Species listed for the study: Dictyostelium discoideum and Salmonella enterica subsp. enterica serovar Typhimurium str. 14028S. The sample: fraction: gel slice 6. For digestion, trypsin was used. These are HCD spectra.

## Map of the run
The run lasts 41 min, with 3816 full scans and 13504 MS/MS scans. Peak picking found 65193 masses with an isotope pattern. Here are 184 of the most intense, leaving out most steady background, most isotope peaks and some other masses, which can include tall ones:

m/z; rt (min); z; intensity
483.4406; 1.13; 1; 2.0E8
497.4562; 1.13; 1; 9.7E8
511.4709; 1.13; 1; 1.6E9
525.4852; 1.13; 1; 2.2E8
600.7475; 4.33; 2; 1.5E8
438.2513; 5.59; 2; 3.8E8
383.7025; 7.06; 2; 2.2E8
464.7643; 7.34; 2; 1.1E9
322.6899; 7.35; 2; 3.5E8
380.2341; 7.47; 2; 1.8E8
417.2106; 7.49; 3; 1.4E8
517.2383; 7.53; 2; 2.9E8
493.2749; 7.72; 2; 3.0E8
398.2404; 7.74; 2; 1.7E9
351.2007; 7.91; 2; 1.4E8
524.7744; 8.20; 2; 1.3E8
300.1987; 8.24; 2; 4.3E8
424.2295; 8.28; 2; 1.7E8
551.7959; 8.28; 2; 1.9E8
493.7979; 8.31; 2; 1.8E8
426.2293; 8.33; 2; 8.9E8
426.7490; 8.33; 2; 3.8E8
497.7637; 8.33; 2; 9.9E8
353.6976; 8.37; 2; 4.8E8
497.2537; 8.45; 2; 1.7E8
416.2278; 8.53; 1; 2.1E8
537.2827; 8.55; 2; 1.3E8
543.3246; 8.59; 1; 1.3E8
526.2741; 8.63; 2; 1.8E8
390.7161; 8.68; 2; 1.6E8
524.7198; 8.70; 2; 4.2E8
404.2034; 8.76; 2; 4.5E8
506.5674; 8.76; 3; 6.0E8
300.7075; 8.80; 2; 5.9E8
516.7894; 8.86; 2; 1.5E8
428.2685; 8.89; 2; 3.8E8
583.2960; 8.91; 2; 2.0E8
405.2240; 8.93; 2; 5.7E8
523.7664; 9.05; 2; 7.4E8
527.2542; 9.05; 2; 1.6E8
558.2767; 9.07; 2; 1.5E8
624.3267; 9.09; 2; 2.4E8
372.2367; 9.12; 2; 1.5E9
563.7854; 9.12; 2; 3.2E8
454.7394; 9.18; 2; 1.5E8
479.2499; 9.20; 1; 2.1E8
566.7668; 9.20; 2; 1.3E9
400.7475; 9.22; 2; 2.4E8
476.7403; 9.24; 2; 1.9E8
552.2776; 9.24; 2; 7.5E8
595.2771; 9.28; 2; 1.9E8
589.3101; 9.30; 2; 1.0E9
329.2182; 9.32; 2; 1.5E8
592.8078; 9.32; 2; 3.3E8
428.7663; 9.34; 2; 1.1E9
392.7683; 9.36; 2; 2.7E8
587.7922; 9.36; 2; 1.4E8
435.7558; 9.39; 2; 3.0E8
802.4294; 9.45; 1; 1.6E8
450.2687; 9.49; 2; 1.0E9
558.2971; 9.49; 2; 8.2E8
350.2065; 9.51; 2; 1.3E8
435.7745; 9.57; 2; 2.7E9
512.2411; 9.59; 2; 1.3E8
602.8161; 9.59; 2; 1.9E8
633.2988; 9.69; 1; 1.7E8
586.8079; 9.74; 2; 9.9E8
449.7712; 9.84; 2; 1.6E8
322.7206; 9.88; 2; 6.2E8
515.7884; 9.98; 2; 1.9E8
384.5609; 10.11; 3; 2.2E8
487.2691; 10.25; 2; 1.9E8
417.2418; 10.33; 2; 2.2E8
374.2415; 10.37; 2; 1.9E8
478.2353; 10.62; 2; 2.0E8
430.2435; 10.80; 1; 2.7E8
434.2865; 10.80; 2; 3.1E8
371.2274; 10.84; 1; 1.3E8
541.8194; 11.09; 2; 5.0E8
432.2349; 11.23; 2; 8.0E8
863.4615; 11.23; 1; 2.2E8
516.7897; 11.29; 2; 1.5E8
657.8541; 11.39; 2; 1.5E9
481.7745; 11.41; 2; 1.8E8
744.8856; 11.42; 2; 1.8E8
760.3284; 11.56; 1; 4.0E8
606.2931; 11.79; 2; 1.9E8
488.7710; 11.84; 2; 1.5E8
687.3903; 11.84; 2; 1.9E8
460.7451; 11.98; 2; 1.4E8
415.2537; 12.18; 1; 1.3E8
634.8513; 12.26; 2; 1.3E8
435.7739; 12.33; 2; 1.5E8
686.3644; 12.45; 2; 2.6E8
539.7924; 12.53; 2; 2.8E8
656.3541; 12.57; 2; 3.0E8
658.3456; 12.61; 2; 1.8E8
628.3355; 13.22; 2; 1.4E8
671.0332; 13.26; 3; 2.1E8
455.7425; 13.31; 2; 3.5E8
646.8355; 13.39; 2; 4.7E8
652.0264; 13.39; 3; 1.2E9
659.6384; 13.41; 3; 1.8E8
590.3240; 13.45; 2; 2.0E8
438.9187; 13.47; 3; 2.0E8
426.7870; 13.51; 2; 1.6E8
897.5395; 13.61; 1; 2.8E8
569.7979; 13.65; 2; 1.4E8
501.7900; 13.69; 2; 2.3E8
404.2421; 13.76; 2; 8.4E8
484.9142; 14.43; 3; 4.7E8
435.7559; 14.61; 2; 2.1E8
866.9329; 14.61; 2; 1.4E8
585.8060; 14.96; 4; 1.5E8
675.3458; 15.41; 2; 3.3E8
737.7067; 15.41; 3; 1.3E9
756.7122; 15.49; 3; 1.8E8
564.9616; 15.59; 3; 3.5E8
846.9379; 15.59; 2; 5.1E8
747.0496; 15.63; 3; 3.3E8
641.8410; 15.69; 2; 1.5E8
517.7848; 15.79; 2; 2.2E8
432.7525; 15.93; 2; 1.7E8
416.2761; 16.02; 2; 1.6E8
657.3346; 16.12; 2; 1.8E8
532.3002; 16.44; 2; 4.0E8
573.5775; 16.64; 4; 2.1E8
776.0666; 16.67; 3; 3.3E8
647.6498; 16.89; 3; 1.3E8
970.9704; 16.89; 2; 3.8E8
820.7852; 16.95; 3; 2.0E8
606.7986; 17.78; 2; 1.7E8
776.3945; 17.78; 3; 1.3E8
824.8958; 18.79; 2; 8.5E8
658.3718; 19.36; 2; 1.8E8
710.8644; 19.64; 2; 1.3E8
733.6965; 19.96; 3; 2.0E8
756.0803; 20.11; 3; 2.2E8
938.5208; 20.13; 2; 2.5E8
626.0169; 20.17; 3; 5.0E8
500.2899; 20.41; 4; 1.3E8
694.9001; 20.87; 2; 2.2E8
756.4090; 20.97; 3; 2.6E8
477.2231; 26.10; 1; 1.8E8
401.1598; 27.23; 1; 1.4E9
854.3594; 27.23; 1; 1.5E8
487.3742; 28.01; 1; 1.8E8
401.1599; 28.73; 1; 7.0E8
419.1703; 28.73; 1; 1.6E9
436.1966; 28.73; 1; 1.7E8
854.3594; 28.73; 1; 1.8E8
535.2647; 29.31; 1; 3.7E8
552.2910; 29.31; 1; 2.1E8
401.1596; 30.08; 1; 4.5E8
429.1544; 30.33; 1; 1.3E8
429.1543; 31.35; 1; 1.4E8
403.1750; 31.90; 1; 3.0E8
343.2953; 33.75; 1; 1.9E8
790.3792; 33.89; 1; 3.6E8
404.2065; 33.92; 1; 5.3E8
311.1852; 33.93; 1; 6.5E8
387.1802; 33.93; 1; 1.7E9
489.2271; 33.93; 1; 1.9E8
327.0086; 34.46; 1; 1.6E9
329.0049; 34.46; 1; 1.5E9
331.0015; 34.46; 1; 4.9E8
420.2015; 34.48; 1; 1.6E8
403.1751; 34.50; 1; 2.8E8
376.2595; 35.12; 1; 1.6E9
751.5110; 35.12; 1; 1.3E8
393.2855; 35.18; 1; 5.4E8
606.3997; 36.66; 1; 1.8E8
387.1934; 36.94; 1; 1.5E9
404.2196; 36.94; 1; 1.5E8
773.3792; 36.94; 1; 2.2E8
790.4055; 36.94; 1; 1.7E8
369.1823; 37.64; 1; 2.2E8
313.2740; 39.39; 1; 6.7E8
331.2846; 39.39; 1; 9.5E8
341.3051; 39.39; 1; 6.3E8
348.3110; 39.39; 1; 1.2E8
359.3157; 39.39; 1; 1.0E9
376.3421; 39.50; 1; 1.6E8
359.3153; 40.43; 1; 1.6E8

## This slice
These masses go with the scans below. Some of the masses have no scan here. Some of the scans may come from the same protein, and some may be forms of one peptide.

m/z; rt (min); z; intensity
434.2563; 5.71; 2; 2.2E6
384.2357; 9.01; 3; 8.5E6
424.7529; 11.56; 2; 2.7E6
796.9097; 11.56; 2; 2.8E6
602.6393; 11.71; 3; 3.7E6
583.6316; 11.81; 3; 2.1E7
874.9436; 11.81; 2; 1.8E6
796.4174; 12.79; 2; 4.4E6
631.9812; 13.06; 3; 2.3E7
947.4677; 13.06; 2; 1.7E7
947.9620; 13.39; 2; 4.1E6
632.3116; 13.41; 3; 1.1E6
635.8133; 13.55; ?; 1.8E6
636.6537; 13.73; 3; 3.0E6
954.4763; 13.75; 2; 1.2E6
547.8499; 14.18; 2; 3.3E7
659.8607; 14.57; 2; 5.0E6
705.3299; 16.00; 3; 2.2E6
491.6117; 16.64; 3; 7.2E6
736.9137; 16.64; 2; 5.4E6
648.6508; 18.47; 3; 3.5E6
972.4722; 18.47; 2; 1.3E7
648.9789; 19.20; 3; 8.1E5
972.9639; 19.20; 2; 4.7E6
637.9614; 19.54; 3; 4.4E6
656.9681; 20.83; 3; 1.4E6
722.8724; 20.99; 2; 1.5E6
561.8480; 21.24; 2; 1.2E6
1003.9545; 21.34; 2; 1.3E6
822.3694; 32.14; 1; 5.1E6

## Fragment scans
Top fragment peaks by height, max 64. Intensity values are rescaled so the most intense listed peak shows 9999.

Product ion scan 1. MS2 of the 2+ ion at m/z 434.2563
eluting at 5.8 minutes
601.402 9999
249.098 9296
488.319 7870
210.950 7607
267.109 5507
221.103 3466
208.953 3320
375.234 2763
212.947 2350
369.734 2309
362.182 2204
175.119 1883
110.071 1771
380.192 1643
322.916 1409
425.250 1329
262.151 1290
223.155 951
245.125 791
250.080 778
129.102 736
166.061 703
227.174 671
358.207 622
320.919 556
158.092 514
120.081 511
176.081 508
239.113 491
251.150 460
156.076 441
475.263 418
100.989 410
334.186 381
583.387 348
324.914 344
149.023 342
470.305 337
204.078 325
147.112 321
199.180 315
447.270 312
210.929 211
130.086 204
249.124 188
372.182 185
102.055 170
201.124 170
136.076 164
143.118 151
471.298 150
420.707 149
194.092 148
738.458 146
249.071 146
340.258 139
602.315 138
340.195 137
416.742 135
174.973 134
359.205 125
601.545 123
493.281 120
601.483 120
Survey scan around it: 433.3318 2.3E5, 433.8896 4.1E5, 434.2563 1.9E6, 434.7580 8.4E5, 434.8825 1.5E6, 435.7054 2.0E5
Ion assignments: 102.055 (a1) | 110.071 (imm. H) | 158.092 (y1-NH3) | 175.119 (y1) | 199.180 (internal II-CO) | 201.124 (internal LS) | 223.155 (internal HI-CO) | 227.174 (internal II) | 239.113 (a2) | 245.125 (y2-NH3) | 249.098 (b2-H2O) | 251.150 (internal HI) | 262.151 (y2) | 267.109 (b2) | 340.258 (internal IIL) | 358.207 (y3-NH3) | 362.182 (b3-H2O) | 369.734 (y6++) | 375.234 (y3) | 380.192 (b3) | 425.250 (parent-H2O++) | 470.305 (y4-H2O) | 475.263 (b4-H2O) | 488.319 (y4) | 493.281 (b4) | 583.387 (y5-H2O) | 601.402 (y5) | 738.458 (y6)
Likeliest peptide: EHIILSR, 99%

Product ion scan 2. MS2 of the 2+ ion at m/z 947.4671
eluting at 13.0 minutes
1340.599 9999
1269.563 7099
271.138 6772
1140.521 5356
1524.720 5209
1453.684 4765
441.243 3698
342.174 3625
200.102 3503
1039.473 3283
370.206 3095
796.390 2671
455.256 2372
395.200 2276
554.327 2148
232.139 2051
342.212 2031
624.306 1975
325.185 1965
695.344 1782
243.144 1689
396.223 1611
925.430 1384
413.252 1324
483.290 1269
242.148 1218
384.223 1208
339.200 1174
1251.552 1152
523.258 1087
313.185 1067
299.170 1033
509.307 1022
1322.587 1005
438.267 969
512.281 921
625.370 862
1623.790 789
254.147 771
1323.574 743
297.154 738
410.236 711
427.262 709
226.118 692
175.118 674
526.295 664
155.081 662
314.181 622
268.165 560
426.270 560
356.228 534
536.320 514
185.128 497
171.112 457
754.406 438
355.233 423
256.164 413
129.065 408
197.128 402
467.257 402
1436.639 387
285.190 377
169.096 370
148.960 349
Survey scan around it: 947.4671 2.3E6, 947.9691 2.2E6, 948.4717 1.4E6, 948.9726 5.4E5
Ion assignments: 129.065 (b2) | 171.112 (internal AV) | 175.118 (y1) | 185.128 (internal AL) | 200.102 (b3) | 232.139 (y2) | 242.148 (internal AAV) | 243.144 (a4) | 256.164 (internal ALA) | 271.138 (b4) | 313.185 (internal AAAV) | 342.212 (a5) | 355.233 (internal AVAL) | 370.206 (b5) | 395.200 (y3) | 441.243 (b6) | 523.258 (y4) | 536.320 (b7-H2O) | 554.327 (b7) | 624.306 (y5) | 695.344 (y6) | 754.406 (b9) | 796.390 (y7) | 925.430 (y8) | 1039.473 (y9) | 1140.521 (y10) | 1251.552 (y11-H2O) | 1269.563 (y11) | 1322.587 (y12-H2O) | 1323.574 (y12-NH3) | 1340.599 (y12) | 1453.684 (y13) | 1524.720 (y14) | 1623.790 (y15)
Likeliest peptide: GAAAVALAETNETATQYGR, 99%

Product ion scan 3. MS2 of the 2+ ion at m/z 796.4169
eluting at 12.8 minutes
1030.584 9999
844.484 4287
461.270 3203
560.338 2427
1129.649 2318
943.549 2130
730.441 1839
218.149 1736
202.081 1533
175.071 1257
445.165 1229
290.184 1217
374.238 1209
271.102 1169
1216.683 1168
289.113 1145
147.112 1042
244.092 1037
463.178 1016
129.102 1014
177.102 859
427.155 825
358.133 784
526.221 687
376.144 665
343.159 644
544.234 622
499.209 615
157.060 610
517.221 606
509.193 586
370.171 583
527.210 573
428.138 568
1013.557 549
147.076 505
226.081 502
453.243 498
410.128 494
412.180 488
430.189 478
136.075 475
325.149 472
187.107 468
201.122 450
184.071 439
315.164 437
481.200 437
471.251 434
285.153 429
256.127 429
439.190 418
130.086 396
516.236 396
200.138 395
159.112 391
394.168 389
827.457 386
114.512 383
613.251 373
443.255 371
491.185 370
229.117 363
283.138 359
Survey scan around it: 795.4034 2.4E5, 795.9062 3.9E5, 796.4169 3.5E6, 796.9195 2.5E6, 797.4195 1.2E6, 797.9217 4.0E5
Ion assignments: 129.102 (y1-H2O) | 130.086 (y1-NH3) | 147.076 (a2) | 147.112 (y1) | 157.060 (b2-H2O) | 159.112 (internal SV-CO) | 175.071 (b2) | 184.071 (internal SN-H2O) | 187.107 (internal SV) | 200.138 (y2-H2O) | 201.122 (y2-NH3) | 202.081 (internal SN) | 218.149 (y2) | 244.092 (b3-H2O) | 271.102 (internal SSN-H2O) | 285.153 (internal NGI) | 289.113 (internal SSN) | 315.164 (internal SGVA) | 358.133 (b4-H2O) | 374.238 (y4) | 376.144 (b4) | 443.255 (y5-H2O) | 445.165 (b5-H2O) | 461.270 (y5) | 463.178 (b5) | 544.234 (b6-H2O) | 560.338 (y6) | 730.441 (y8) | 827.457 (y9-NH3) | 844.484 (y9) | 943.549 (y10) | 1013.557 (y11-NH3) | 1030.584 (y11) | 1129.649 (y12) | 1216.683 (y13)
Likeliest peptide: SSSNSVSVNGIVSGVAK, 99%

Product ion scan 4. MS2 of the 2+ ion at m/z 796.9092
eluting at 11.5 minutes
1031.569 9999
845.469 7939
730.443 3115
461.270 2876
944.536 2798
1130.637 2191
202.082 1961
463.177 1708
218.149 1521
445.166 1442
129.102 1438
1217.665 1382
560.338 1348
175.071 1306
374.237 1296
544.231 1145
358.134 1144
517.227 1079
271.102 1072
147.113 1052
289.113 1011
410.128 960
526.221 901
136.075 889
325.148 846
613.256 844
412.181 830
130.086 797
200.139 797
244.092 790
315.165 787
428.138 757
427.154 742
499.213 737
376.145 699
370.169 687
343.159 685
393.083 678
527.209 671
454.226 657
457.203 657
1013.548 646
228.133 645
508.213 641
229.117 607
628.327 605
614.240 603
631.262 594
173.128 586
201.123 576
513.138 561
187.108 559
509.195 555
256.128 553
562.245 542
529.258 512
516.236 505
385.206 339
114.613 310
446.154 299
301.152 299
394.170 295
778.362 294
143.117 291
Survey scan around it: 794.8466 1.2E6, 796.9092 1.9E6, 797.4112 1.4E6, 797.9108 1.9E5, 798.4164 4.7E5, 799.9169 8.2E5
Compared with scan 3, this peptide measures about 0.98 Da heavier. Recurring here: scan 3's b4, b5, y1, y2, y4, y5, y6 and y8. Moved by the same mass: that scan's y9 to 845.469, y10 to 944.536, y11 to 1031.569, y12 to 1130.637, y13 to 1217.665.
Ion assignments: 129.102 (y1-H2O) | 130.086 (y1-NH3) | 147.113 (y1) | 175.071 (b2) | 187.108 (internal SV) | 200.139 (y2-H2O) | 201.123 (y2-NH3) | 202.082 (internal SN) | 218.149 (y2) | 228.133 (internal GVA) | 244.092 (b3-H2O) | 271.102 (internal SSN-H2O) | 289.113 (internal SSN) | 301.152 (internal NSV) | 315.165 (internal SGVA) | 358.134 (b4-H2O) | 374.237 (y4) | 376.145 (b4) | 385.206 (internal VN(+0.98)GI) | 445.166 (b5-H2O) | 446.154 (b5-NH3) | 461.270 (y5) | 463.177 (b5) | 544.231 (b6-H2O) | 560.338 (y6) | 562.245 (b6) | 631.262 (b7-H2O) | 730.443 (y8) | 845.469 (y9) | 944.536 (y10) | 1031.569 (y11) | 1130.637 (y12) | 1217.665 (y13)
Likeliest peptide: SSSNSVSVN(+0.98)GIVSGVAK, 99%

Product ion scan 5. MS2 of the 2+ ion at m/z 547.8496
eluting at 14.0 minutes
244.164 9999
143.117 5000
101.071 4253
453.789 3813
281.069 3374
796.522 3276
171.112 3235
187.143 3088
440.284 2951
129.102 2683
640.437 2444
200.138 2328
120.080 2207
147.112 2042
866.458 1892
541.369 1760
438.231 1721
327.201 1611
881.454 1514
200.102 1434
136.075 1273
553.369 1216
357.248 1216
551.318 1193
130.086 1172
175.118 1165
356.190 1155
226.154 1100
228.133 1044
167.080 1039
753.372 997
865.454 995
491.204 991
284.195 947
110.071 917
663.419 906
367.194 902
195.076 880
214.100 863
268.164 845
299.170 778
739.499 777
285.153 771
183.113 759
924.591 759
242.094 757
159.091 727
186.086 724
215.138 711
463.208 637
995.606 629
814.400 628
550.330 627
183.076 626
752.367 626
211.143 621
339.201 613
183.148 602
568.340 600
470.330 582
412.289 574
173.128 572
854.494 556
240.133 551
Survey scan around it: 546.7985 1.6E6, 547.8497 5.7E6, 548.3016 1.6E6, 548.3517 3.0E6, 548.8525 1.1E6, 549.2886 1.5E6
Ion assignments: 101.071 (imm. Q) | 129.102 (y1-H2O) | 130.086 (y1-NH3) | 143.117 (a2) | 147.112 (y1) | 171.112 (b2) | 226.154 (y2-H2O) | 244.164 (y2) | 284.195 (internal VAL) | 285.153 (internal QGV) | 299.170 (b3) | 327.201 (internal GVVA) | 356.190 (b4) | 357.248 (y3) | 438.231 (b5-NH3) | 470.330 (y4) | 541.369 (y5) | 640.437 (y6) | 739.499 (y7) | 796.522 (y8) | 924.591 (y9) | 995.606 (y10)
Likeliest peptide: VAQGVVALIPK, 99%

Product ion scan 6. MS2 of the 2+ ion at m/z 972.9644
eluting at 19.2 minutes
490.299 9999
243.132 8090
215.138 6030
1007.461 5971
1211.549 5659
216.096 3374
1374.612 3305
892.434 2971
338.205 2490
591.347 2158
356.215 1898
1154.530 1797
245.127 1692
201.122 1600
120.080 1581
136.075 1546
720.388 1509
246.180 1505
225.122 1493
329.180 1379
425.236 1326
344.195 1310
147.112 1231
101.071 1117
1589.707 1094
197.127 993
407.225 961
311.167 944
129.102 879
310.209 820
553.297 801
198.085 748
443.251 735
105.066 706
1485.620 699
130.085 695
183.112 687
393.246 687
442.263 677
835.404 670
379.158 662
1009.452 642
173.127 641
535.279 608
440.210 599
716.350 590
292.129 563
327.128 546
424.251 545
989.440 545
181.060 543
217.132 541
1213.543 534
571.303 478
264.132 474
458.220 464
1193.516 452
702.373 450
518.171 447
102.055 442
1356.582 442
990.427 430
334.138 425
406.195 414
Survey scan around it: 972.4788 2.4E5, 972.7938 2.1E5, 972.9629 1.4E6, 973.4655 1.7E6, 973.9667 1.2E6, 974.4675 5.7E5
Ion assignments: 101.071 (imm. Q) | 102.055 (a1) | 120.080 (imm. F) | 129.102 (y1-H2O) | 130.085 (y1-NH3) | 136.075 (imm. Y) | 147.112 (y1) | 173.127 (internal LS-CO) | 183.112 (internal LS-H2O) | 198.085 (internal SQ-H2O) | 201.122 (internal LS) | 215.138 (a2) | 216.096 (internal SQ) | 217.132 (internal PF-CO) | 225.122 (b2-H2O) | 243.132 (b2) | 245.127 (internal PF) | 246.180 (y2) | 264.132 (internal QY-CO) | 292.129 (internal QY) | 311.167 (internal LSQ-H2O) | 329.180 (internal LSQ) | 338.205 (b3-H2O) | 344.195 (internal PFV) | 356.215 (b3) | 379.158 (internal SQY) | 393.246 (y3) | 425.236 (b4-H2O) | 442.263 (internal LLSQ) | 443.251 (b4) | 490.299 (y4) | 553.297 (b5-H2O) | 571.303 (b5) | 591.347 (y5) | 702.373 (y6-H2O) | 716.350 (b6-H2O) | 720.388 (y6) | 892.434 (y8) | 990.427 (y9-NH3) | 1007.461 (y9) | 1154.530 (y10) | 1211.549 (y11) | 1374.612 (y12) | 1589.707 (y14)
Likeliest peptide: ELLSQYGFN(+0.98)GDETPFVK, 99%

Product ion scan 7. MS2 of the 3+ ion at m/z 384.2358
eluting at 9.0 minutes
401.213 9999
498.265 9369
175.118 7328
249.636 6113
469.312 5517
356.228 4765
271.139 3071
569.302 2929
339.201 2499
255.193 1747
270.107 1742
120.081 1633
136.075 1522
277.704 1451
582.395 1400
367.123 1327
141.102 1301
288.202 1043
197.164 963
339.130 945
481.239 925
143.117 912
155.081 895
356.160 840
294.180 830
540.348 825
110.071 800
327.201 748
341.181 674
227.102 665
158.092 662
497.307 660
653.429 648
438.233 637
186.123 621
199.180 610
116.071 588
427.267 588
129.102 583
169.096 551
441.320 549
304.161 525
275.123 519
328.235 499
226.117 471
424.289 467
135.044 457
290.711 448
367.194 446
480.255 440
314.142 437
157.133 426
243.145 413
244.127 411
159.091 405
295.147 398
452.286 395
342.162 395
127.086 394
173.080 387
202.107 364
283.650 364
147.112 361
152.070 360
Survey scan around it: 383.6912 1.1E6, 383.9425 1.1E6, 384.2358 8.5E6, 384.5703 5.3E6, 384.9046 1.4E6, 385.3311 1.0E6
Ion assignments: 158.092 (y1-NH3) | 175.118 (y1) | 227.102 (internal PE) | 249.636 (y4++) | 356.228 (internal NIK) | 401.213 (y3) | 427.267 (internal NIKA) | 441.320 (a4) | 452.286 (b4-NH3) | 469.312 (b4) | 480.255 (y4-H2O) | 481.239 (y4-NH3) | 498.265 (y4) | 540.348 (b5) | 653.429 (b6)
Likeliest peptide: LNIKALPEPR, 75% / LNKIALPEPR, 10% / LNIKALPPER, 5%

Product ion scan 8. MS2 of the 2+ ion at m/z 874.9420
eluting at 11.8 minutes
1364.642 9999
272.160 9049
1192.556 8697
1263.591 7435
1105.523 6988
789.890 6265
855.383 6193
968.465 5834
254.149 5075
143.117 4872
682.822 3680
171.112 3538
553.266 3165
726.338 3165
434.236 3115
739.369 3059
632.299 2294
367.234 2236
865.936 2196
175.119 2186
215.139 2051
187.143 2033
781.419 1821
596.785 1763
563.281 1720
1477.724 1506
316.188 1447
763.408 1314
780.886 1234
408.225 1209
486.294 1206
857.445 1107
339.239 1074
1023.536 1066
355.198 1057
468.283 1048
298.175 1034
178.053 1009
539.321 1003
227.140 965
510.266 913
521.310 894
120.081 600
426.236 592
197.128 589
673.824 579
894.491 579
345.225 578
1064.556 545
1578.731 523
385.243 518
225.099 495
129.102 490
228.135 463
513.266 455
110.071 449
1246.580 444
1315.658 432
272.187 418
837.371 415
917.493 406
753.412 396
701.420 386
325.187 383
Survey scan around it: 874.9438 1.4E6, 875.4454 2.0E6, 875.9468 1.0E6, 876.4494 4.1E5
Ion assignments: 110.071 (imm. H) | 143.117 (a2) | 171.112 (b2) | 175.119 (y1) | 187.143 (internal IT-CO) | 197.128 (internal IT-H2O) | 215.139 (internal IT) | 225.099 (internal SH) | 254.149 (b3-H2O) | 272.160 (b3) | 298.175 (internal TIT-H2O) | 316.188 (internal TIT) | 367.234 (b4-H2O) | 385.243 (b4) | 434.236 (y4) | 468.283 (b5-H2O) | 486.294 (b5) | 539.321 (b6-H2O) | 553.266 (y9++) | 563.281 (y5) | 596.785 (y10++) | 632.299 (y11++) | 673.824 (y12-H2O++) | 682.822 (y12++) | 726.338 (y6) | 739.369 (y13++) | 763.408 (b8-H2O) | 780.886 (y14-H2O++) | 781.419 (b8) | 789.890 (y14++) | 837.371 (y7-H2O) | 855.383 (y7) | 865.936 (parent-H2O++) | 968.465 (y8) | 1023.536 (b10) | 1105.523 (y9) | 1192.556 (y10) | 1263.591 (y11) | 1315.658 (b12) | 1364.642 (y12) | 1477.724 (y13)
Likeliest peptide: GITITASHIEYESATR, 99%

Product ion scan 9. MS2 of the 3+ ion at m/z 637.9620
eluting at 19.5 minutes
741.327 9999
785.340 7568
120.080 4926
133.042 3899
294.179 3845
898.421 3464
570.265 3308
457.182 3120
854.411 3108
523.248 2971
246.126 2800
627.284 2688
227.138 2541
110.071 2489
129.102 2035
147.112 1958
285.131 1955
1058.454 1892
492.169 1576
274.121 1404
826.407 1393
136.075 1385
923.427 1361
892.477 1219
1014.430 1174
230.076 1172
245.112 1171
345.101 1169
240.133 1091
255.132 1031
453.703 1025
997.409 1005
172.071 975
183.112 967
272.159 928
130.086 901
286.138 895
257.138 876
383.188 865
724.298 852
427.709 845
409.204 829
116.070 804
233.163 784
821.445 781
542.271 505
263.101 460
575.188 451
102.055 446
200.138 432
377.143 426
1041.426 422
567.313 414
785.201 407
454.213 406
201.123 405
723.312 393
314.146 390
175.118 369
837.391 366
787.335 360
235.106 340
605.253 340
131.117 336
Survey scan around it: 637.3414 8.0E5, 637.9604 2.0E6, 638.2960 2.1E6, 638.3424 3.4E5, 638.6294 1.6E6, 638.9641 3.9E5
Ion assignments: 110.071 (imm. H) | 120.080 (imm. F) | 129.102 (y1-H2O) | 130.086 (y1-NH3) | 133.042 (imm. C(cam)) | 147.112 (y1) | 172.071 (internal GN) | 230.076 (internal DN) | 235.106 (internal FD-CO) | 246.126 (internal LC(+57.02)-CO) | 257.138 (a2) | 263.101 (internal FD) | 274.121 (internal LC(+57.02)) | 285.131 (b2) | 286.138 (internal GDL) | 294.179 (y2) | 314.146 (b6++) | 345.101 (internal DND) | 377.143 (internal FDN) | 409.204 (y3) | 427.709 (b8++) | 457.182 (b4) | 492.169 (internal FDND) | 523.248 (y4) | 542.271 (a5) | 570.265 (b5) | 627.284 (b6) | 723.312 (b7-H2O) | 724.298 (b7-NH3) | 741.327 (b7) | 785.340 (y6) | 837.391 (b8-NH3) | 854.411 (b8) | 898.421 (y7) | 997.409 (b9-NH3) | 1014.430 (b9) | 1041.426 (y8-NH3) | 1058.454 (y8)
Likeliest peptide: HFGDLGNLC(+57.02)IFDNDFK, 99%

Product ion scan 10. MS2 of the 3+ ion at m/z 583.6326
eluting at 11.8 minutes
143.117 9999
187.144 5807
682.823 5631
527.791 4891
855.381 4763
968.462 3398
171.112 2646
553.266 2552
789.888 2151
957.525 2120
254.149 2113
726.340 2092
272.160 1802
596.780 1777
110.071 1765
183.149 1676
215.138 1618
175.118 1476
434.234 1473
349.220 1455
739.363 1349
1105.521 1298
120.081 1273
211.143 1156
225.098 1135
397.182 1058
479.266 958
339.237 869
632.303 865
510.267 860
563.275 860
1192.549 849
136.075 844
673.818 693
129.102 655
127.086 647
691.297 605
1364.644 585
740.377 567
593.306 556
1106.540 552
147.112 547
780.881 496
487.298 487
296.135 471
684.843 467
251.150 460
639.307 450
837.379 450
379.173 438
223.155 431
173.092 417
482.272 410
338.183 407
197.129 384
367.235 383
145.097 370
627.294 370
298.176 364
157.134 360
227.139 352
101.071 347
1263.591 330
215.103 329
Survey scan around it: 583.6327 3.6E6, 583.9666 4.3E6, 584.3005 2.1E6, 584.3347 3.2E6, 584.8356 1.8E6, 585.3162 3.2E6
Same neutral mass as scan 8, at another charge and at about the same time. Shared peaks include that scan's y10, y10++, y11, y11++, y12, y12++, y13++ and y14++.
Ion assignments: 110.071 (imm. H) | 136.075 (imm. Y) | 143.117 (a2) | 145.097 (internal TA-CO) | 171.112 (b2) | 173.092 (internal TA) | 175.118 (y1) | 187.144 (internal IT-CO) | 197.129 (internal IT-H2O) | 215.138 (internal IT) | 223.155 (internal HI-CO) | 225.098 (internal SH) | 251.150 (internal HI) | 254.149 (b3-H2O) | 272.160 (b3) | 296.135 (internal ASH) | 338.183 (internal SHI) | 367.235 (b4-H2O) | 397.182 (internal TASH) | 434.234 (y4) | 553.266 (y9++) | 563.275 (y5) | 596.780 (y10++) | 632.303 (y11++) | 673.818 (y12-H2O++) | 682.823 (y12++) | 726.340 (y6) | 739.363 (y13++) | 780.881 (y14-H2O++) | 789.888 (y14++) | 855.381 (y7) | 968.462 (y8) | 1105.521 (y9) | 1192.549 (y10) | 1263.591 (y11) | 1364.644 (y12)
Likeliest peptide: GITITASHIEYESATR, 99%

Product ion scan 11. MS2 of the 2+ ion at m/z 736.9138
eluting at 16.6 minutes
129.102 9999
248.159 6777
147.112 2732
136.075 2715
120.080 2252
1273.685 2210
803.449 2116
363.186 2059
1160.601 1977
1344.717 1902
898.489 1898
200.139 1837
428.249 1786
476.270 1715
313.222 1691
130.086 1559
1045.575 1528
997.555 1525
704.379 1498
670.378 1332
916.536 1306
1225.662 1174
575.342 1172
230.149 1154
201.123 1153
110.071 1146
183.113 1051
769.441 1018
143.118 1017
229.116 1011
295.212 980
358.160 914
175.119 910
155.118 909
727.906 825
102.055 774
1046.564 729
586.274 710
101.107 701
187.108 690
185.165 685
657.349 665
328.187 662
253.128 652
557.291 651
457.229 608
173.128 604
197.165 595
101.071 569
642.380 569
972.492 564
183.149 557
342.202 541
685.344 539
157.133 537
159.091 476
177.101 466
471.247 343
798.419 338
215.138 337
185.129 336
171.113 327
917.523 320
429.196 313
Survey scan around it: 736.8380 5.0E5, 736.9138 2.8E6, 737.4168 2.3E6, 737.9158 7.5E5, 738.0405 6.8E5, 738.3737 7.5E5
Ion assignments: 101.107 (a1) | 102.055 (imm. E) | 129.102 (y1-H2O) | 130.086 (y1-NH3) | 147.112 (y1) | 157.133 (internal AI-CO) | 183.113 (b2-NH3) | 185.129 (internal AI) | 200.139 (b2) | 201.123 (internal ID-CO) | 229.116 (internal ID) | 230.149 (y2-H2O) | 248.159 (y2) | 295.212 (b3-H2O) | 313.222 (b3) | 328.187 (internal VEV) | 342.202 (internal ELV) | 358.160 (internal IDE) | 363.186 (y3) | 428.249 (b4) | 429.196 (internal AIDE) | 457.229 (internal DELV) | 471.247 (internal IDEL) | 476.270 (y4) | 557.291 (b5) | 575.342 (y5) | 642.380 (a6) | 670.378 (b6) | 704.379 (y6) | 727.906 (parent-H2O++) | 769.441 (b7) | 803.449 (y7) | 898.489 (b8) | 916.536 (y8) | 997.555 (b9) | 1045.575 (y9) | 1160.601 (y10) | 1225.662 (b11) | 1273.685 (y11) | 1344.717 (y12)
Likeliest peptide: KAIDELVEVLDTK, 99%

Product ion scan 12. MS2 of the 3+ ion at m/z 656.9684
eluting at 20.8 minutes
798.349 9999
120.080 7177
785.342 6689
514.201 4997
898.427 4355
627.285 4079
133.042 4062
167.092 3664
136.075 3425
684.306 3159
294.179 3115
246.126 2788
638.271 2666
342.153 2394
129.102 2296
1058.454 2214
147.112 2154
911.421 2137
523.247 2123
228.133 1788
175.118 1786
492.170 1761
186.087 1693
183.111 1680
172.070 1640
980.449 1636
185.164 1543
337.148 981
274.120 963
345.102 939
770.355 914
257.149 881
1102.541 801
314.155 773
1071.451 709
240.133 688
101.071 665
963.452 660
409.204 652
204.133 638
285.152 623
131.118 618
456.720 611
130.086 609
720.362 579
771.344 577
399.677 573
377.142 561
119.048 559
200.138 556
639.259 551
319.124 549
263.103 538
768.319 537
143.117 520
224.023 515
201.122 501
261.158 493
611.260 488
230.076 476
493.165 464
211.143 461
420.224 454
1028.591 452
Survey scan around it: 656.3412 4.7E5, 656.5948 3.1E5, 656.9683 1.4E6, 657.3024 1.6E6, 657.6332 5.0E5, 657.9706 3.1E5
Ion assignments: 120.080 (imm. F) | 129.102 (y1-H2O) | 130.086 (y1-NH3) | 133.042 (imm. C(cam)) | 147.112 (y1) | 167.092 (a1) | 172.070 (internal GN) | 200.138 (internal NL-CO) | 228.133 (internal NL) | 230.076 (internal DN) | 246.126 (internal LC(+57.02)-CO) | 261.158 (internal IF) | 263.103 (internal FD) | 274.120 (internal LC(+57.02)) | 285.152 (internal LGN) | 294.179 (y2) | 314.155 (a2) | 342.153 (b2) | 345.102 (internal DND) | 377.142 (internal FDN) | 399.677 (b7++) | 409.204 (y3) | 492.170 (internal FDND) | 514.201 (b4) | 523.247 (y4) | 627.285 (b5) | 638.271 (y5) | 684.306 (b6) | 768.319 (y6-NH3) | 770.355 (a7) | 785.342 (y6) | 798.349 (b7) | 898.427 (y7) | 911.421 (b8) | 1058.454 (y8) | 1071.451 (b9)
Likeliest peptide: H(+57.02)FGDLGNLC(+57.02)IFDNDFK, 40% / (+57.02)-HFGDLGNLC(+57.02)IFDNDFK, 25%

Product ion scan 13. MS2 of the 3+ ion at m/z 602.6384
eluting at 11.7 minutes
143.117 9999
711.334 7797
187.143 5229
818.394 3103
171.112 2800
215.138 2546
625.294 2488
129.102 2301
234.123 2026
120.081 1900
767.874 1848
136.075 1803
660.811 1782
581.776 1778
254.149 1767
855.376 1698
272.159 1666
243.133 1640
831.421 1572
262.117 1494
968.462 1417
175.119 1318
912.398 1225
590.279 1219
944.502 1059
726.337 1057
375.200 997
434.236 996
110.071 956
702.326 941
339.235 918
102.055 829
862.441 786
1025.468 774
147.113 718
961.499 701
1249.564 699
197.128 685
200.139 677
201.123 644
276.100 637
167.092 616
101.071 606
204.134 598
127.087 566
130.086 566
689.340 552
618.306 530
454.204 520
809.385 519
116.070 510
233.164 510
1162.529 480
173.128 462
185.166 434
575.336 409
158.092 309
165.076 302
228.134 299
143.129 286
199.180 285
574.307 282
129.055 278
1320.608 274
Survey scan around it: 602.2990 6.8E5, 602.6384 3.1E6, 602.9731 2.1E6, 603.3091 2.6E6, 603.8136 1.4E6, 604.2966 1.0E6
Relative to scan 10, this peptide measures about 57.02 Da heavier. Shared peaks include scan 10's b2, b3, y1, y4, y6, y7 and y8. Moved by the same mass, divided by the ion's charge: that scan's y9 to 1162.529, y9++ to 581.776, y10 to 1249.564, y10++ to 625.294, y11 to 1320.608.
Ion assignments: 102.055 (imm. E) | 110.071 (imm. H) | 136.075 (imm. Y) | 143.117 (a2) | 158.092 (y1-NH3) | 171.112 (b2) | 175.119 (y1) | 187.143 (internal IT-CO) | 197.128 (internal IT-H2O) | 215.138 (internal IT) | 243.133 (internal IE) | 254.149 (b3-H2O) | 272.159 (b3) | 434.236 (y4) | 454.204 (internal TASH(+57.02)) | 581.776 (y9++) | 625.294 (y10++) | 660.811 (y11++) | 702.326 (y12-H2O++) | 711.334 (y12++) | 726.337 (y6) | 767.874 (y13++) | 809.385 (y14-H2O++) | 818.394 (y14++) | 855.376 (y7) | 968.462 (y8) | 1162.529 (y9) | 1249.564 (y10) | 1320.608 (y11)
Likeliest peptide: GITITASH(+57.02)IEYESATR, 65% / GITITASHIE(+57.02)YESATR, 10%

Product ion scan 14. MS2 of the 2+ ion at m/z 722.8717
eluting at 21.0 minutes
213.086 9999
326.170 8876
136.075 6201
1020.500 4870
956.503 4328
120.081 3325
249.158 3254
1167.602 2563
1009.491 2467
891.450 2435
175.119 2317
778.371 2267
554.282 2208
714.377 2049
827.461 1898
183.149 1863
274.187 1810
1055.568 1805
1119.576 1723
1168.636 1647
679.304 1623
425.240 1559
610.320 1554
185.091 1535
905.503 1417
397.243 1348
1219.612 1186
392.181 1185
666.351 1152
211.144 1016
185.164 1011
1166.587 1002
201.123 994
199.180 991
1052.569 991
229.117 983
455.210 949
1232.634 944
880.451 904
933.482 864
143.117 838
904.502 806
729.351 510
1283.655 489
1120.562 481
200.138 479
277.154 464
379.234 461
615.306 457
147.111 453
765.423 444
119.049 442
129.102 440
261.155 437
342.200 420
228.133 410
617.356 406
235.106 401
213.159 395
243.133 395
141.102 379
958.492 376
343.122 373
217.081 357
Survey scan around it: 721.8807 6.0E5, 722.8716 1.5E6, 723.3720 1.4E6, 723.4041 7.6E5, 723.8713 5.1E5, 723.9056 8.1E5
Ion assignments: 175.119 (y1) | 185.091 (a2) | 185.164 (internal LV-CO) | 201.123 (internal DL-CO) | 213.086 (b2) | 213.159 (internal LV) | 229.117 (internal DL) | 243.133 (internal EI) | 274.187 (y2) | 326.170 (b3) | 342.200 (internal LVE) | 397.243 (a4) | 425.240 (b4) | 554.282 (b5) | 615.306 (y5-CH4SO) | 679.304 (y5) | 714.377 (y6-CH4SO) | 778.371 (y6) | 827.461 (y7-CH4SO) | 891.450 (y7) | 956.503 (y8-CH4SO) | 1020.500 (y8) | 1055.568 (y9-CH4SO) | 1119.576 (y9) | 1232.634 (y10)
Likeliest peptide: PDLVEIVEM(+15.99)EVR, 99%

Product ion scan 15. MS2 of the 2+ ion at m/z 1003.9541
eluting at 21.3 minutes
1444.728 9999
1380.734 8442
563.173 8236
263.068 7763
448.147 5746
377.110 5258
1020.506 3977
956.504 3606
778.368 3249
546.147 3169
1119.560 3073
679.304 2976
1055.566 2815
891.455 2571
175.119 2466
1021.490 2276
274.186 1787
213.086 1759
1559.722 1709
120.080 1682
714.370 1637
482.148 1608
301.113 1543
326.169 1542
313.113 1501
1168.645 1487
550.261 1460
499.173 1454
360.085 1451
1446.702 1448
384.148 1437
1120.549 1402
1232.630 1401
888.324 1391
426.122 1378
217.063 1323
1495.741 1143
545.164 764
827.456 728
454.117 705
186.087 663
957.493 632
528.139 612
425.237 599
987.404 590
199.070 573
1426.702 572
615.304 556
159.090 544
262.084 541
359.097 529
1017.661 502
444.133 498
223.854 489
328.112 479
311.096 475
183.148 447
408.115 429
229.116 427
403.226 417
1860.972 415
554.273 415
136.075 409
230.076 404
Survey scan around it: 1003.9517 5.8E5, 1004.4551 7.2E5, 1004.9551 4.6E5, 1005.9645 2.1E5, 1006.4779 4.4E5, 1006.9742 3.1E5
Against scan 14, this peptide measures about 562.16 Da heavier. The peaks in common include that scan's y1, y2, y5, y6, y7, y8 and y9. Shifted by that mass: scan 14's b4 to 987.404 (b9 here).
Ion assignments: 175.119 (y1) | 186.087 (internal NA) | 199.070 (b2-CH4SO) | 213.086 (internal DP) | 229.116 (internal DL) | 230.076 (internal DN) | 263.068 (b2) | 274.186 (y2) | 301.113 (internal DNA) | 313.113 (b3-CH4SO) | 326.169 (internal PDL) | 328.112 (internal DPD) | 359.097 (b3-H2O) | 360.085 (b3-NH3) | 377.110 (b3) | 384.148 (b4-CH4SO) | 403.226 (y3) | 425.237 (internal PDLV) | 448.147 (b4) | 499.173 (b5-CH4SO) | 545.164 (b5-H2O) | 546.147 (b5-NH3) | 550.261 (y4) | 563.173 (b5) | 615.304 (y5-CH4SO) | 679.304 (y5) | 714.370 (y6-CH4SO) | 778.368 (y6) | 827.456 (y7-CH4SO) | 891.455 (y7) | 956.504 (y8-CH4SO) | 987.404 (b9) | 1020.506 (y8) | 1055.566 (y9-CH4SO) | 1119.560 (y9) | 1168.645 (y10-CH4SO) | 1380.734 (y12-CH4SO) | 1444.728 (y12)
Likeliest peptide: M(+15.99)DNADPDLVEIVEM(+15.99)EVR, 99%

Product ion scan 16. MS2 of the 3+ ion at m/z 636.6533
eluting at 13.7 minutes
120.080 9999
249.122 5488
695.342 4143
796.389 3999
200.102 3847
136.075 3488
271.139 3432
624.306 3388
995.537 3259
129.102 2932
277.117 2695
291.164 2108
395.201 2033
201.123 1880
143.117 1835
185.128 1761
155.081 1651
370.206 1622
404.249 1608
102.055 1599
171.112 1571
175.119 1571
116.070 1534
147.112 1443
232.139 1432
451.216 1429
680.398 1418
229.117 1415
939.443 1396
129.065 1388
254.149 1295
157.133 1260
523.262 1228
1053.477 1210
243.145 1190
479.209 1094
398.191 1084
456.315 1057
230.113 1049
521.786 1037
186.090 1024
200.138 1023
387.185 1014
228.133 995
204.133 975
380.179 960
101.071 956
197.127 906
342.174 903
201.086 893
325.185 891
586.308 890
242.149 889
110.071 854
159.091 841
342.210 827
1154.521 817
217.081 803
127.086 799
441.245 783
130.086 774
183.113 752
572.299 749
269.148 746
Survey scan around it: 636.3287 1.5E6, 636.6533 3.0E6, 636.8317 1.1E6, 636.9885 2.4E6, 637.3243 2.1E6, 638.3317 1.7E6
Compared with scan 2, this peptide measures about 14.02 Da heavier. Shared peaks include scan 2's b6, y1, y2, y3, y4, y5, y6 and y7. Moved by the same mass: that scan's y8 to 939.443, y9 to 1053.477, y10 to 1154.521.
Ion assignments: 101.071 (a2) | 102.055 (imm. E) | 129.065 (b2) | 136.075 (imm. Y) | 175.119 (y1) | 200.102 (b3) | 232.139 (y2) | 242.149 (internal AAV) | 243.145 (a4) | 271.139 (b4) | 342.210 (a5) | 370.206 (b5) | 395.201 (y3) | 441.245 (b6) | 523.262 (y4) | 624.306 (y5) | 695.342 (y6) | 796.389 (y7) | 939.443 (y8) | 1053.477 (y9) | 1154.521 (y10)
Likeliest peptide: GAAAVALAETNE(+14.02)TATQYGR, 90%

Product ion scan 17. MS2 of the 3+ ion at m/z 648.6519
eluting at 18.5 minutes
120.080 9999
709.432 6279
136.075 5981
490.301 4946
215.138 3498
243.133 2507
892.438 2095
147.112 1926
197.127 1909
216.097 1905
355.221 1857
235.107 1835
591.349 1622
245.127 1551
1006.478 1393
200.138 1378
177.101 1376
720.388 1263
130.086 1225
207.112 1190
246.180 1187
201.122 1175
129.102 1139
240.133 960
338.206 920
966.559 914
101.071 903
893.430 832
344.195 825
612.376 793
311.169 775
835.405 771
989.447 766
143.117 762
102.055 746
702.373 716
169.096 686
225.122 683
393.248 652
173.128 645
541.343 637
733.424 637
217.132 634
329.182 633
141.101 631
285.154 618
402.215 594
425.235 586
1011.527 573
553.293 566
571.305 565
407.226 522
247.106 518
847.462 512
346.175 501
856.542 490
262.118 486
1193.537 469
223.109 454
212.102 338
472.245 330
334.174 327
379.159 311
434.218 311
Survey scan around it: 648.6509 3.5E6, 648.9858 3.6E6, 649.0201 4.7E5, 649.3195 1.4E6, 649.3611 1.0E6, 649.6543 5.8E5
Against scan 6, this peptide measures about 0.98 Da lighter. The peaks in common include that scan's b5, y1, y2, y3, y4, y5, y6 and y8. Moved by the same mass: that scan's y9 to 1006.478.
Ion assignments: 101.071 (imm. Q) | 102.055 (a1) | 120.080 (imm. F) | 129.102 (y1-H2O) | 130.086 (y1-NH3) | 136.075 (imm. Y) | 147.112 (y1) | 173.128 (internal LS-CO) | 197.127 (y3++) | 201.122 (internal LS) | 215.138 (a2) | 216.097 (internal SQ) | 217.132 (internal PF-CO) | 225.122 (b2-H2O) | 243.133 (b2) | 245.127 (internal PF) | 246.180 (y2) | 262.118 (internal FN) | 311.169 (internal LSQ-H2O) | 329.182 (internal LSQ) | 338.206 (b3-H2O) | 344.195 (internal PFV) | 346.175 (internal TPF) | 379.159 (internal SQY) | 393.248 (y3) | 425.235 (b4-H2O) | 490.301 (y4) | 553.293 (b5-H2O) | 571.305 (b5) | 591.349 (y5) | 702.373 (y6-H2O) | 720.388 (y6) | 892.438 (y8) | 989.447 (y9-NH3) | 1006.478 (y9) | 1193.537 (y11-NH3)
Likeliest peptide: ELLSQYGFNGDETPFVK, 99%

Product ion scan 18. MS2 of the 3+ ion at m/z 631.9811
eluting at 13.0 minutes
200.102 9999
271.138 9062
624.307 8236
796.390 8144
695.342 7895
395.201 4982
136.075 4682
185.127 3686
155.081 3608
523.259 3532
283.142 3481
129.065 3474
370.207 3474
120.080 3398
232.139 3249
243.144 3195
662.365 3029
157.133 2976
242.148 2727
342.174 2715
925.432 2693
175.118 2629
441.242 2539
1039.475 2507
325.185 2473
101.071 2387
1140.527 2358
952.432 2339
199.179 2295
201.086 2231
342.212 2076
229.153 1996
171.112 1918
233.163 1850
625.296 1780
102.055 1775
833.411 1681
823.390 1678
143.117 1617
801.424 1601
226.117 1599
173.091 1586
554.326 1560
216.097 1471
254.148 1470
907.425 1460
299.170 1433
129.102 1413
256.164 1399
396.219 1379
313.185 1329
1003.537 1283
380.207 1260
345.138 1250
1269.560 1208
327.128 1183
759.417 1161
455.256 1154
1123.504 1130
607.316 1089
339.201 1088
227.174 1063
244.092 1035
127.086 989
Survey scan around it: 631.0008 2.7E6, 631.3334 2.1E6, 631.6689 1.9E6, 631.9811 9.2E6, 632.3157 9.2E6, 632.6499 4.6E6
Same neutral mass as scan 2, in a different charge state and at about the same time. Shared peaks include scan 2's y4, y5, y6, y7, y8, y9, y10 and y11.
Ion assignments: 101.071 (a2) | 102.055 (imm. E) | 129.065 (b2) | 136.075 (imm. Y) | 143.117 (internal AV-CO) | 155.081 (internal TA-H2O) | 157.133 (internal AL-CO) | 171.112 (internal AV) | 173.091 (internal TA) | 175.118 (y1) | 185.127 (internal AL) | 200.102 (b3) | 201.086 (internal AE) | 216.097 (internal TN) | 232.139 (y2) | 242.148 (internal AAV) | 243.144 (a4) | 244.092 (internal NE) | 256.164 (internal ALA) | 271.138 (b4) | 313.185 (internal AAAV) | 327.128 (internal ETN-H2O) | 342.212 (a5) | 345.138 (internal ETN) | 370.207 (b5) | 395.201 (y3) | 441.242 (b6) | 523.259 (y4) | 554.326 (b7) | 624.307 (y5) | 695.342 (y6) | 796.390 (y7) | 907.425 (y8-H2O) | 925.432 (y8) | 1039.475 (y9) | 1123.504 (y10-NH3) | 1140.527 (y10) | 1269.560 (y11)
Likeliest peptide: GAAAVALAETNETATQYGR, 99%

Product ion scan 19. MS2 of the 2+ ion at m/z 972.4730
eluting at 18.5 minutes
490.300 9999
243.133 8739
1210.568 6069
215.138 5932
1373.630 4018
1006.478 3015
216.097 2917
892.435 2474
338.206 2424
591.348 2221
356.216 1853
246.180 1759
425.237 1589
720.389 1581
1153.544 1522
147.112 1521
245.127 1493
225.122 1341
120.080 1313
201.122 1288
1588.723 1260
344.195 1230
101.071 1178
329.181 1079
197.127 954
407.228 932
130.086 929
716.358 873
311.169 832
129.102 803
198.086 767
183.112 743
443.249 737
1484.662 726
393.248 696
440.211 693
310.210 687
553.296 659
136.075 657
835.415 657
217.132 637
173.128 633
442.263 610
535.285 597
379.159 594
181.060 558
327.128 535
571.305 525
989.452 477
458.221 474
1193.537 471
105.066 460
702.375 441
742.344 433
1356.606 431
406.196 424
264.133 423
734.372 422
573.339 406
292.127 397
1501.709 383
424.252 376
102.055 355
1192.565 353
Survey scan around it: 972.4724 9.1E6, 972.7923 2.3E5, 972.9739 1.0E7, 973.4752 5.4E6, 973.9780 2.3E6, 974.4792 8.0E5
The same neutral mass as scan 17, in a different charge state and at about the same time. The peaks in common include that scan's y1, y2, y3, y4, y5, y6, y8 and y9.
Ion assignments: 101.071 (imm. Q) | 102.055 (a1) | 120.080 (imm. F) | 129.102 (y1-H2O) | 130.086 (y1-NH3) | 136.075 (imm. Y) | 147.112 (y1) | 173.128 (internal LS-CO) | 183.112 (internal LS-H2O) | 198.086 (internal SQ-H2O) | 201.122 (internal LS) | 215.138 (a2) | 216.097 (internal SQ) | 217.132 (internal PF-CO) | 225.122 (b2-H2O) | 243.133 (b2) | 245.127 (internal PF) | 246.180 (y2) | 264.133 (internal QY-CO) | 292.127 (internal QY) | 311.169 (internal LSQ-H2O) | 329.181 (internal LSQ) | 338.206 (b3-H2O) | 344.195 (internal PFV) | 356.216 (b3) | 379.159 (internal SQY) | 393.248 (y3) | 425.237 (b4-H2O) | 442.263 (internal LLSQ) | 443.249 (b4) | 490.300 (y4) | 553.296 (b5-H2O) | 571.305 (b5) | 573.339 (y5-H2O) | 591.348 (y5) | 702.375 (y6-H2O) | 716.358 (b6-H2O) | 720.389 (y6) | 734.372 (b6) | 742.344 (y13-H2O++) | 835.415 (y7) | 892.435 (y8) | 989.452 (y9-NH3) | 1006.478 (y9) | 1153.544 (y10) | 1192.565 (y11-H2O) | 1193.537 (y11-NH3) | 1210.568 (y11) | 1356.606 (y12-NH3) | 1373.630 (y12) | 1484.662 (y13-NH3) | 1588.723 (y14)
Likeliest peptide: ELLSQYGFNGDETPFVK, 99%

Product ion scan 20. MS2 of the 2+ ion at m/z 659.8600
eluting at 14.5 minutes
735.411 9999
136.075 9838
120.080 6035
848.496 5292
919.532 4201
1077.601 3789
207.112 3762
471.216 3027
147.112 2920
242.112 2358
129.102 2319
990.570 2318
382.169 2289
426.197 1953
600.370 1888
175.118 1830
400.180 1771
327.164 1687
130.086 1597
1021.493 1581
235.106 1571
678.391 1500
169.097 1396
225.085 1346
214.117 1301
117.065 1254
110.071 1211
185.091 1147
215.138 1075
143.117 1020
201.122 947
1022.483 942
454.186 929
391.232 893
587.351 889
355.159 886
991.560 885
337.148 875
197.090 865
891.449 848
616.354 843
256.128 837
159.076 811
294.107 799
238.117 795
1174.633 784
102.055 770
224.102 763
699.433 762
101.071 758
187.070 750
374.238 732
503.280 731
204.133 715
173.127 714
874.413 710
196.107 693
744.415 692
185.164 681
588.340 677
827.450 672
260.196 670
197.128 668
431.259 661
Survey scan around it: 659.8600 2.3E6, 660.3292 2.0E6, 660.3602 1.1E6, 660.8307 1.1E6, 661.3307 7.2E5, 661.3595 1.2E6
Ion assignments: 117.065 (a1) | 120.080 (imm. F) | 159.076 (internal SA) | 175.118 (y1) | 185.091 (internal PS) | 214.117 (a2) | 224.102 (b2-H2O) | 238.117 (internal PSA-H2O) | 242.112 (b2) | 256.128 (internal PSA) | 327.164 (internal PSAA) | 382.169 (b4-H2O) | 400.180 (b4) | 471.216 (b5) | 678.391 (y6) | 735.411 (y7) | 848.496 (y8) | 919.532 (y9) | 990.570 (y10) | 1077.601 (y11)
Likeliest peptide: (+57.02)-SPSAAIGGSVLFR, 60%

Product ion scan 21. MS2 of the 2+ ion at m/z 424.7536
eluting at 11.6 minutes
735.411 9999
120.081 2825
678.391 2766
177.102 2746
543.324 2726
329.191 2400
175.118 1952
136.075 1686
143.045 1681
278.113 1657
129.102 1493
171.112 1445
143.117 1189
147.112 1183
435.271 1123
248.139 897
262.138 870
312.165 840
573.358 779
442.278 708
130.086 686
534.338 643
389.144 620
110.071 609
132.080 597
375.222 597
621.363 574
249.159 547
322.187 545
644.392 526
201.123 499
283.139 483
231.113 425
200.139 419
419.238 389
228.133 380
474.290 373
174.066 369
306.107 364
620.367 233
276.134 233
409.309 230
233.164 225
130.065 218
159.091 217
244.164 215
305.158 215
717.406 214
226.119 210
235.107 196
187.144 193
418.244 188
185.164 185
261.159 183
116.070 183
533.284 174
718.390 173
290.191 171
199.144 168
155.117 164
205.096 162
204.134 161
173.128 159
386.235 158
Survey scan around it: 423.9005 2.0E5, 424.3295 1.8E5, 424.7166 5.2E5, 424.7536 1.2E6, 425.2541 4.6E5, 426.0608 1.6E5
Ion assignments: 120.081 (imm. F) | 143.117 (a2) | 171.112 (b2) | 175.118 (y1) | 200.139 (a3) | 228.133 (b3) | 233.164 (internal LF-CO) | 261.159 (internal LF) | 305.158 (y2-NH3) | 322.187 (y2) | 418.244 (y3-NH3) | 435.271 (y3) | 534.338 (y4) | 678.391 (y6) | 717.406 (y7-H2O) | 718.390 (y7-NH3) | 735.411 (y7)
Likeliest peptide: IGGSVLFR, 99%

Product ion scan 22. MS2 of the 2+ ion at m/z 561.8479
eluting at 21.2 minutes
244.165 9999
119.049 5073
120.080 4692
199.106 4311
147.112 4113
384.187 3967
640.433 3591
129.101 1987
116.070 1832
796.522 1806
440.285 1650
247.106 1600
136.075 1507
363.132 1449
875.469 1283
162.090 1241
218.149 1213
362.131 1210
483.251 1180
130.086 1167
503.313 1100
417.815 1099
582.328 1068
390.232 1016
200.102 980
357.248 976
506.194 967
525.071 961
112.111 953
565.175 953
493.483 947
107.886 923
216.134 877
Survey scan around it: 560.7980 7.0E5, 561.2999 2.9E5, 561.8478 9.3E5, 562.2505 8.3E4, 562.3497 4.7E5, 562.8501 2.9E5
Against scan 5, this peptide measures about 28.00 Da heavier. The peaks in common include scan 5's y1, y2, y3, y6 and y8. Shifted by that mass: that scan's b2 to 199.106, b4 to 384.187.
Ion assignments: 129.101 (y1-H2O) | 130.086 (y1-NH3) | 147.112 (y1) | 199.106 (b2) | 200.102 (internal AQ) | 244.165 (y2) | 357.248 (y3) | 384.187 (b4) | 483.251 (b5) | 582.328 (b6) | 640.433 (y6) | 796.522 (y8)
Likeliest peptide: (+27.99)-VAQGVVALIPK, 90%

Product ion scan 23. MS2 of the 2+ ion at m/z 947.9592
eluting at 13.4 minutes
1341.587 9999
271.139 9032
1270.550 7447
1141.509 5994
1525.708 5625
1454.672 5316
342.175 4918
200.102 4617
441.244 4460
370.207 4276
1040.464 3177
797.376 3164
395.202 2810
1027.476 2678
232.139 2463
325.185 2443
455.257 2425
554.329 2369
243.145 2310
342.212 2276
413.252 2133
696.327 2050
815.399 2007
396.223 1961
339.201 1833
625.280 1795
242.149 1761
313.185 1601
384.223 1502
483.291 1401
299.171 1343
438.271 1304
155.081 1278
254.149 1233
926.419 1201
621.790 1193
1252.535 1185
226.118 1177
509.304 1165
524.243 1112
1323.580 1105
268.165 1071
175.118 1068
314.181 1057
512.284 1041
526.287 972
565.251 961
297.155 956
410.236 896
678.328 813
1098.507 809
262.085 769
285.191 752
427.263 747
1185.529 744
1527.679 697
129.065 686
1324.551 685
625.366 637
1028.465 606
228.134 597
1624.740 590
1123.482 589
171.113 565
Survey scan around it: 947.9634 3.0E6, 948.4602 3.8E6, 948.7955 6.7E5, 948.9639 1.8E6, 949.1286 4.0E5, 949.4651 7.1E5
Compared with scan 18, this peptide measures about 0.98 Da heavier. Recurring here: that scan's b3, b4, b5, b6, b7, y1, y2 and y3. Moved by the same mass: that scan's y4 to 524.243, y6 to 696.327, y7 to 797.376, y8 to 926.419, y9 to 1040.464.
Ion assignments: 129.065 (b2) | 171.113 (internal AV) | 175.118 (y1) | 200.102 (b3) | 232.139 (y2) | 242.149 (internal AAV) | 243.145 (a4) | 271.139 (b4) | 313.185 (internal AAAV) | 342.212 (a5) | 370.207 (b5) | 395.202 (y3) | 413.252 (a6) | 441.244 (b6) | 524.243 (y4) | 554.329 (b7) | 625.366 (b8) | 696.327 (y6) | 797.376 (y7) | 926.419 (y8) | 1040.464 (y9) | 1141.509 (y10) | 1252.535 (y11-H2O) | 1270.550 (y11) | 1323.580 (y12-H2O) | 1324.551 (y12-NH3) | 1341.587 (y12) | 1454.672 (y13) | 1525.708 (y14)
Likeliest peptide: GAAAVALAETNETATQ(+0.98)YGR, 99%

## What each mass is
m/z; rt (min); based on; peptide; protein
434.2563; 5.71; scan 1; EHIILSR; tufm
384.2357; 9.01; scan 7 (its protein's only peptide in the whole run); LNIKALPEPR (uncertain); Hybrid non-ribosomal peptide synthetase/type I polyketide synthase (A0A3V0H9Q2), if the peptide is right (rests on one peptide)
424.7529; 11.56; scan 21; IGGSVLFR; sodB
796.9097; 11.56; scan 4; SSSNSVSVN(+0.98)GIVSGVAK; sodB
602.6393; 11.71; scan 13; GITITASH(+57.02)IEYESATR (uncertain); tufm, if the peptide is right
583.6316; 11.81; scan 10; GITITASHIEYESATR; tufm
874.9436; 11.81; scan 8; GITITASHIEYESATR; tufm
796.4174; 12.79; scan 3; SSSNSVSVNGIVSGVAK; sodB
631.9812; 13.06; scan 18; GAAAVALAETNETATQYGR; tufm
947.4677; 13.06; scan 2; GAAAVALAETNETATQYGR; tufm
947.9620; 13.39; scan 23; GAAAVALAETNETATQ(+0.98)YGR; tufm
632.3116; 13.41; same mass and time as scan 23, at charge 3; GAAAVALAETNETATQ(+0.98)YGR; tufm
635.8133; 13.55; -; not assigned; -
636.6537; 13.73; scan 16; GAAAVALAETNE(+14.02)TATQYGR; tufm
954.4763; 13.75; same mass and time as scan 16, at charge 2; GAAAVALAETNE(+14.02)TATQYGR; tufm
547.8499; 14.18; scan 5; VAQGVVALIPK; sodB
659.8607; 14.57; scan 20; (+57.02)-SPSAAIGGSVLFR (uncertain); sodB, if the peptide is right
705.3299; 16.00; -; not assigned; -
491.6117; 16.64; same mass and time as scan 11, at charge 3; KAIDELVEVLDTK; tufm
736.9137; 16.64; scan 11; KAIDELVEVLDTK; tufm
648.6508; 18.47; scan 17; ELLSQYGFNGDETPFVK; tufm
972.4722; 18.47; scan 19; ELLSQYGFNGDETPFVK; tufm
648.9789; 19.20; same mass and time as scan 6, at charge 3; ELLSQYGFN(+0.98)GDETPFVK; tufm
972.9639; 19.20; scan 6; ELLSQYGFN(+0.98)GDETPFVK; tufm
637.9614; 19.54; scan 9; HFGDLGNLC(+57.02)IFDNDFK; sodB
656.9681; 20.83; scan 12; H(+57.02)FGDLGNLC(+57.02)IFDNDFK (only a guess); sodB, if the peptide is right
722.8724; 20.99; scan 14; PDLVEIVEM(+15.99)EVR; tufm
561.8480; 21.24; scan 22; (+27.99)-VAQGVVALIPK; sodB
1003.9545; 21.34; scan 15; M(+15.99)DNADPDLVEIVEM(+15.99)EVR; tufm
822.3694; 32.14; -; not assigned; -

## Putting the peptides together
- Scans 1, 2, 6, 8, 10, 11, 14, 15, 16, 17, 18, 19 and 23: 7 peptides of Elongation factor Tu, mitochondrial (tufm, Q54HB2). These scans cover residues 86-101, 144-150 and 164-229 of its 424 residues. Scan 13 may belong here too.
- Scans 3, 4, 5, 9, 21 and 22: 4 peptides of Extracellular superoxide dismutase [Cu-Zn] 2 (sodB, Q54RN1). These scans cover residues 227-251, 292-307 and 346-356 of its 427 residues. Scans 12 and 20 may belong here too.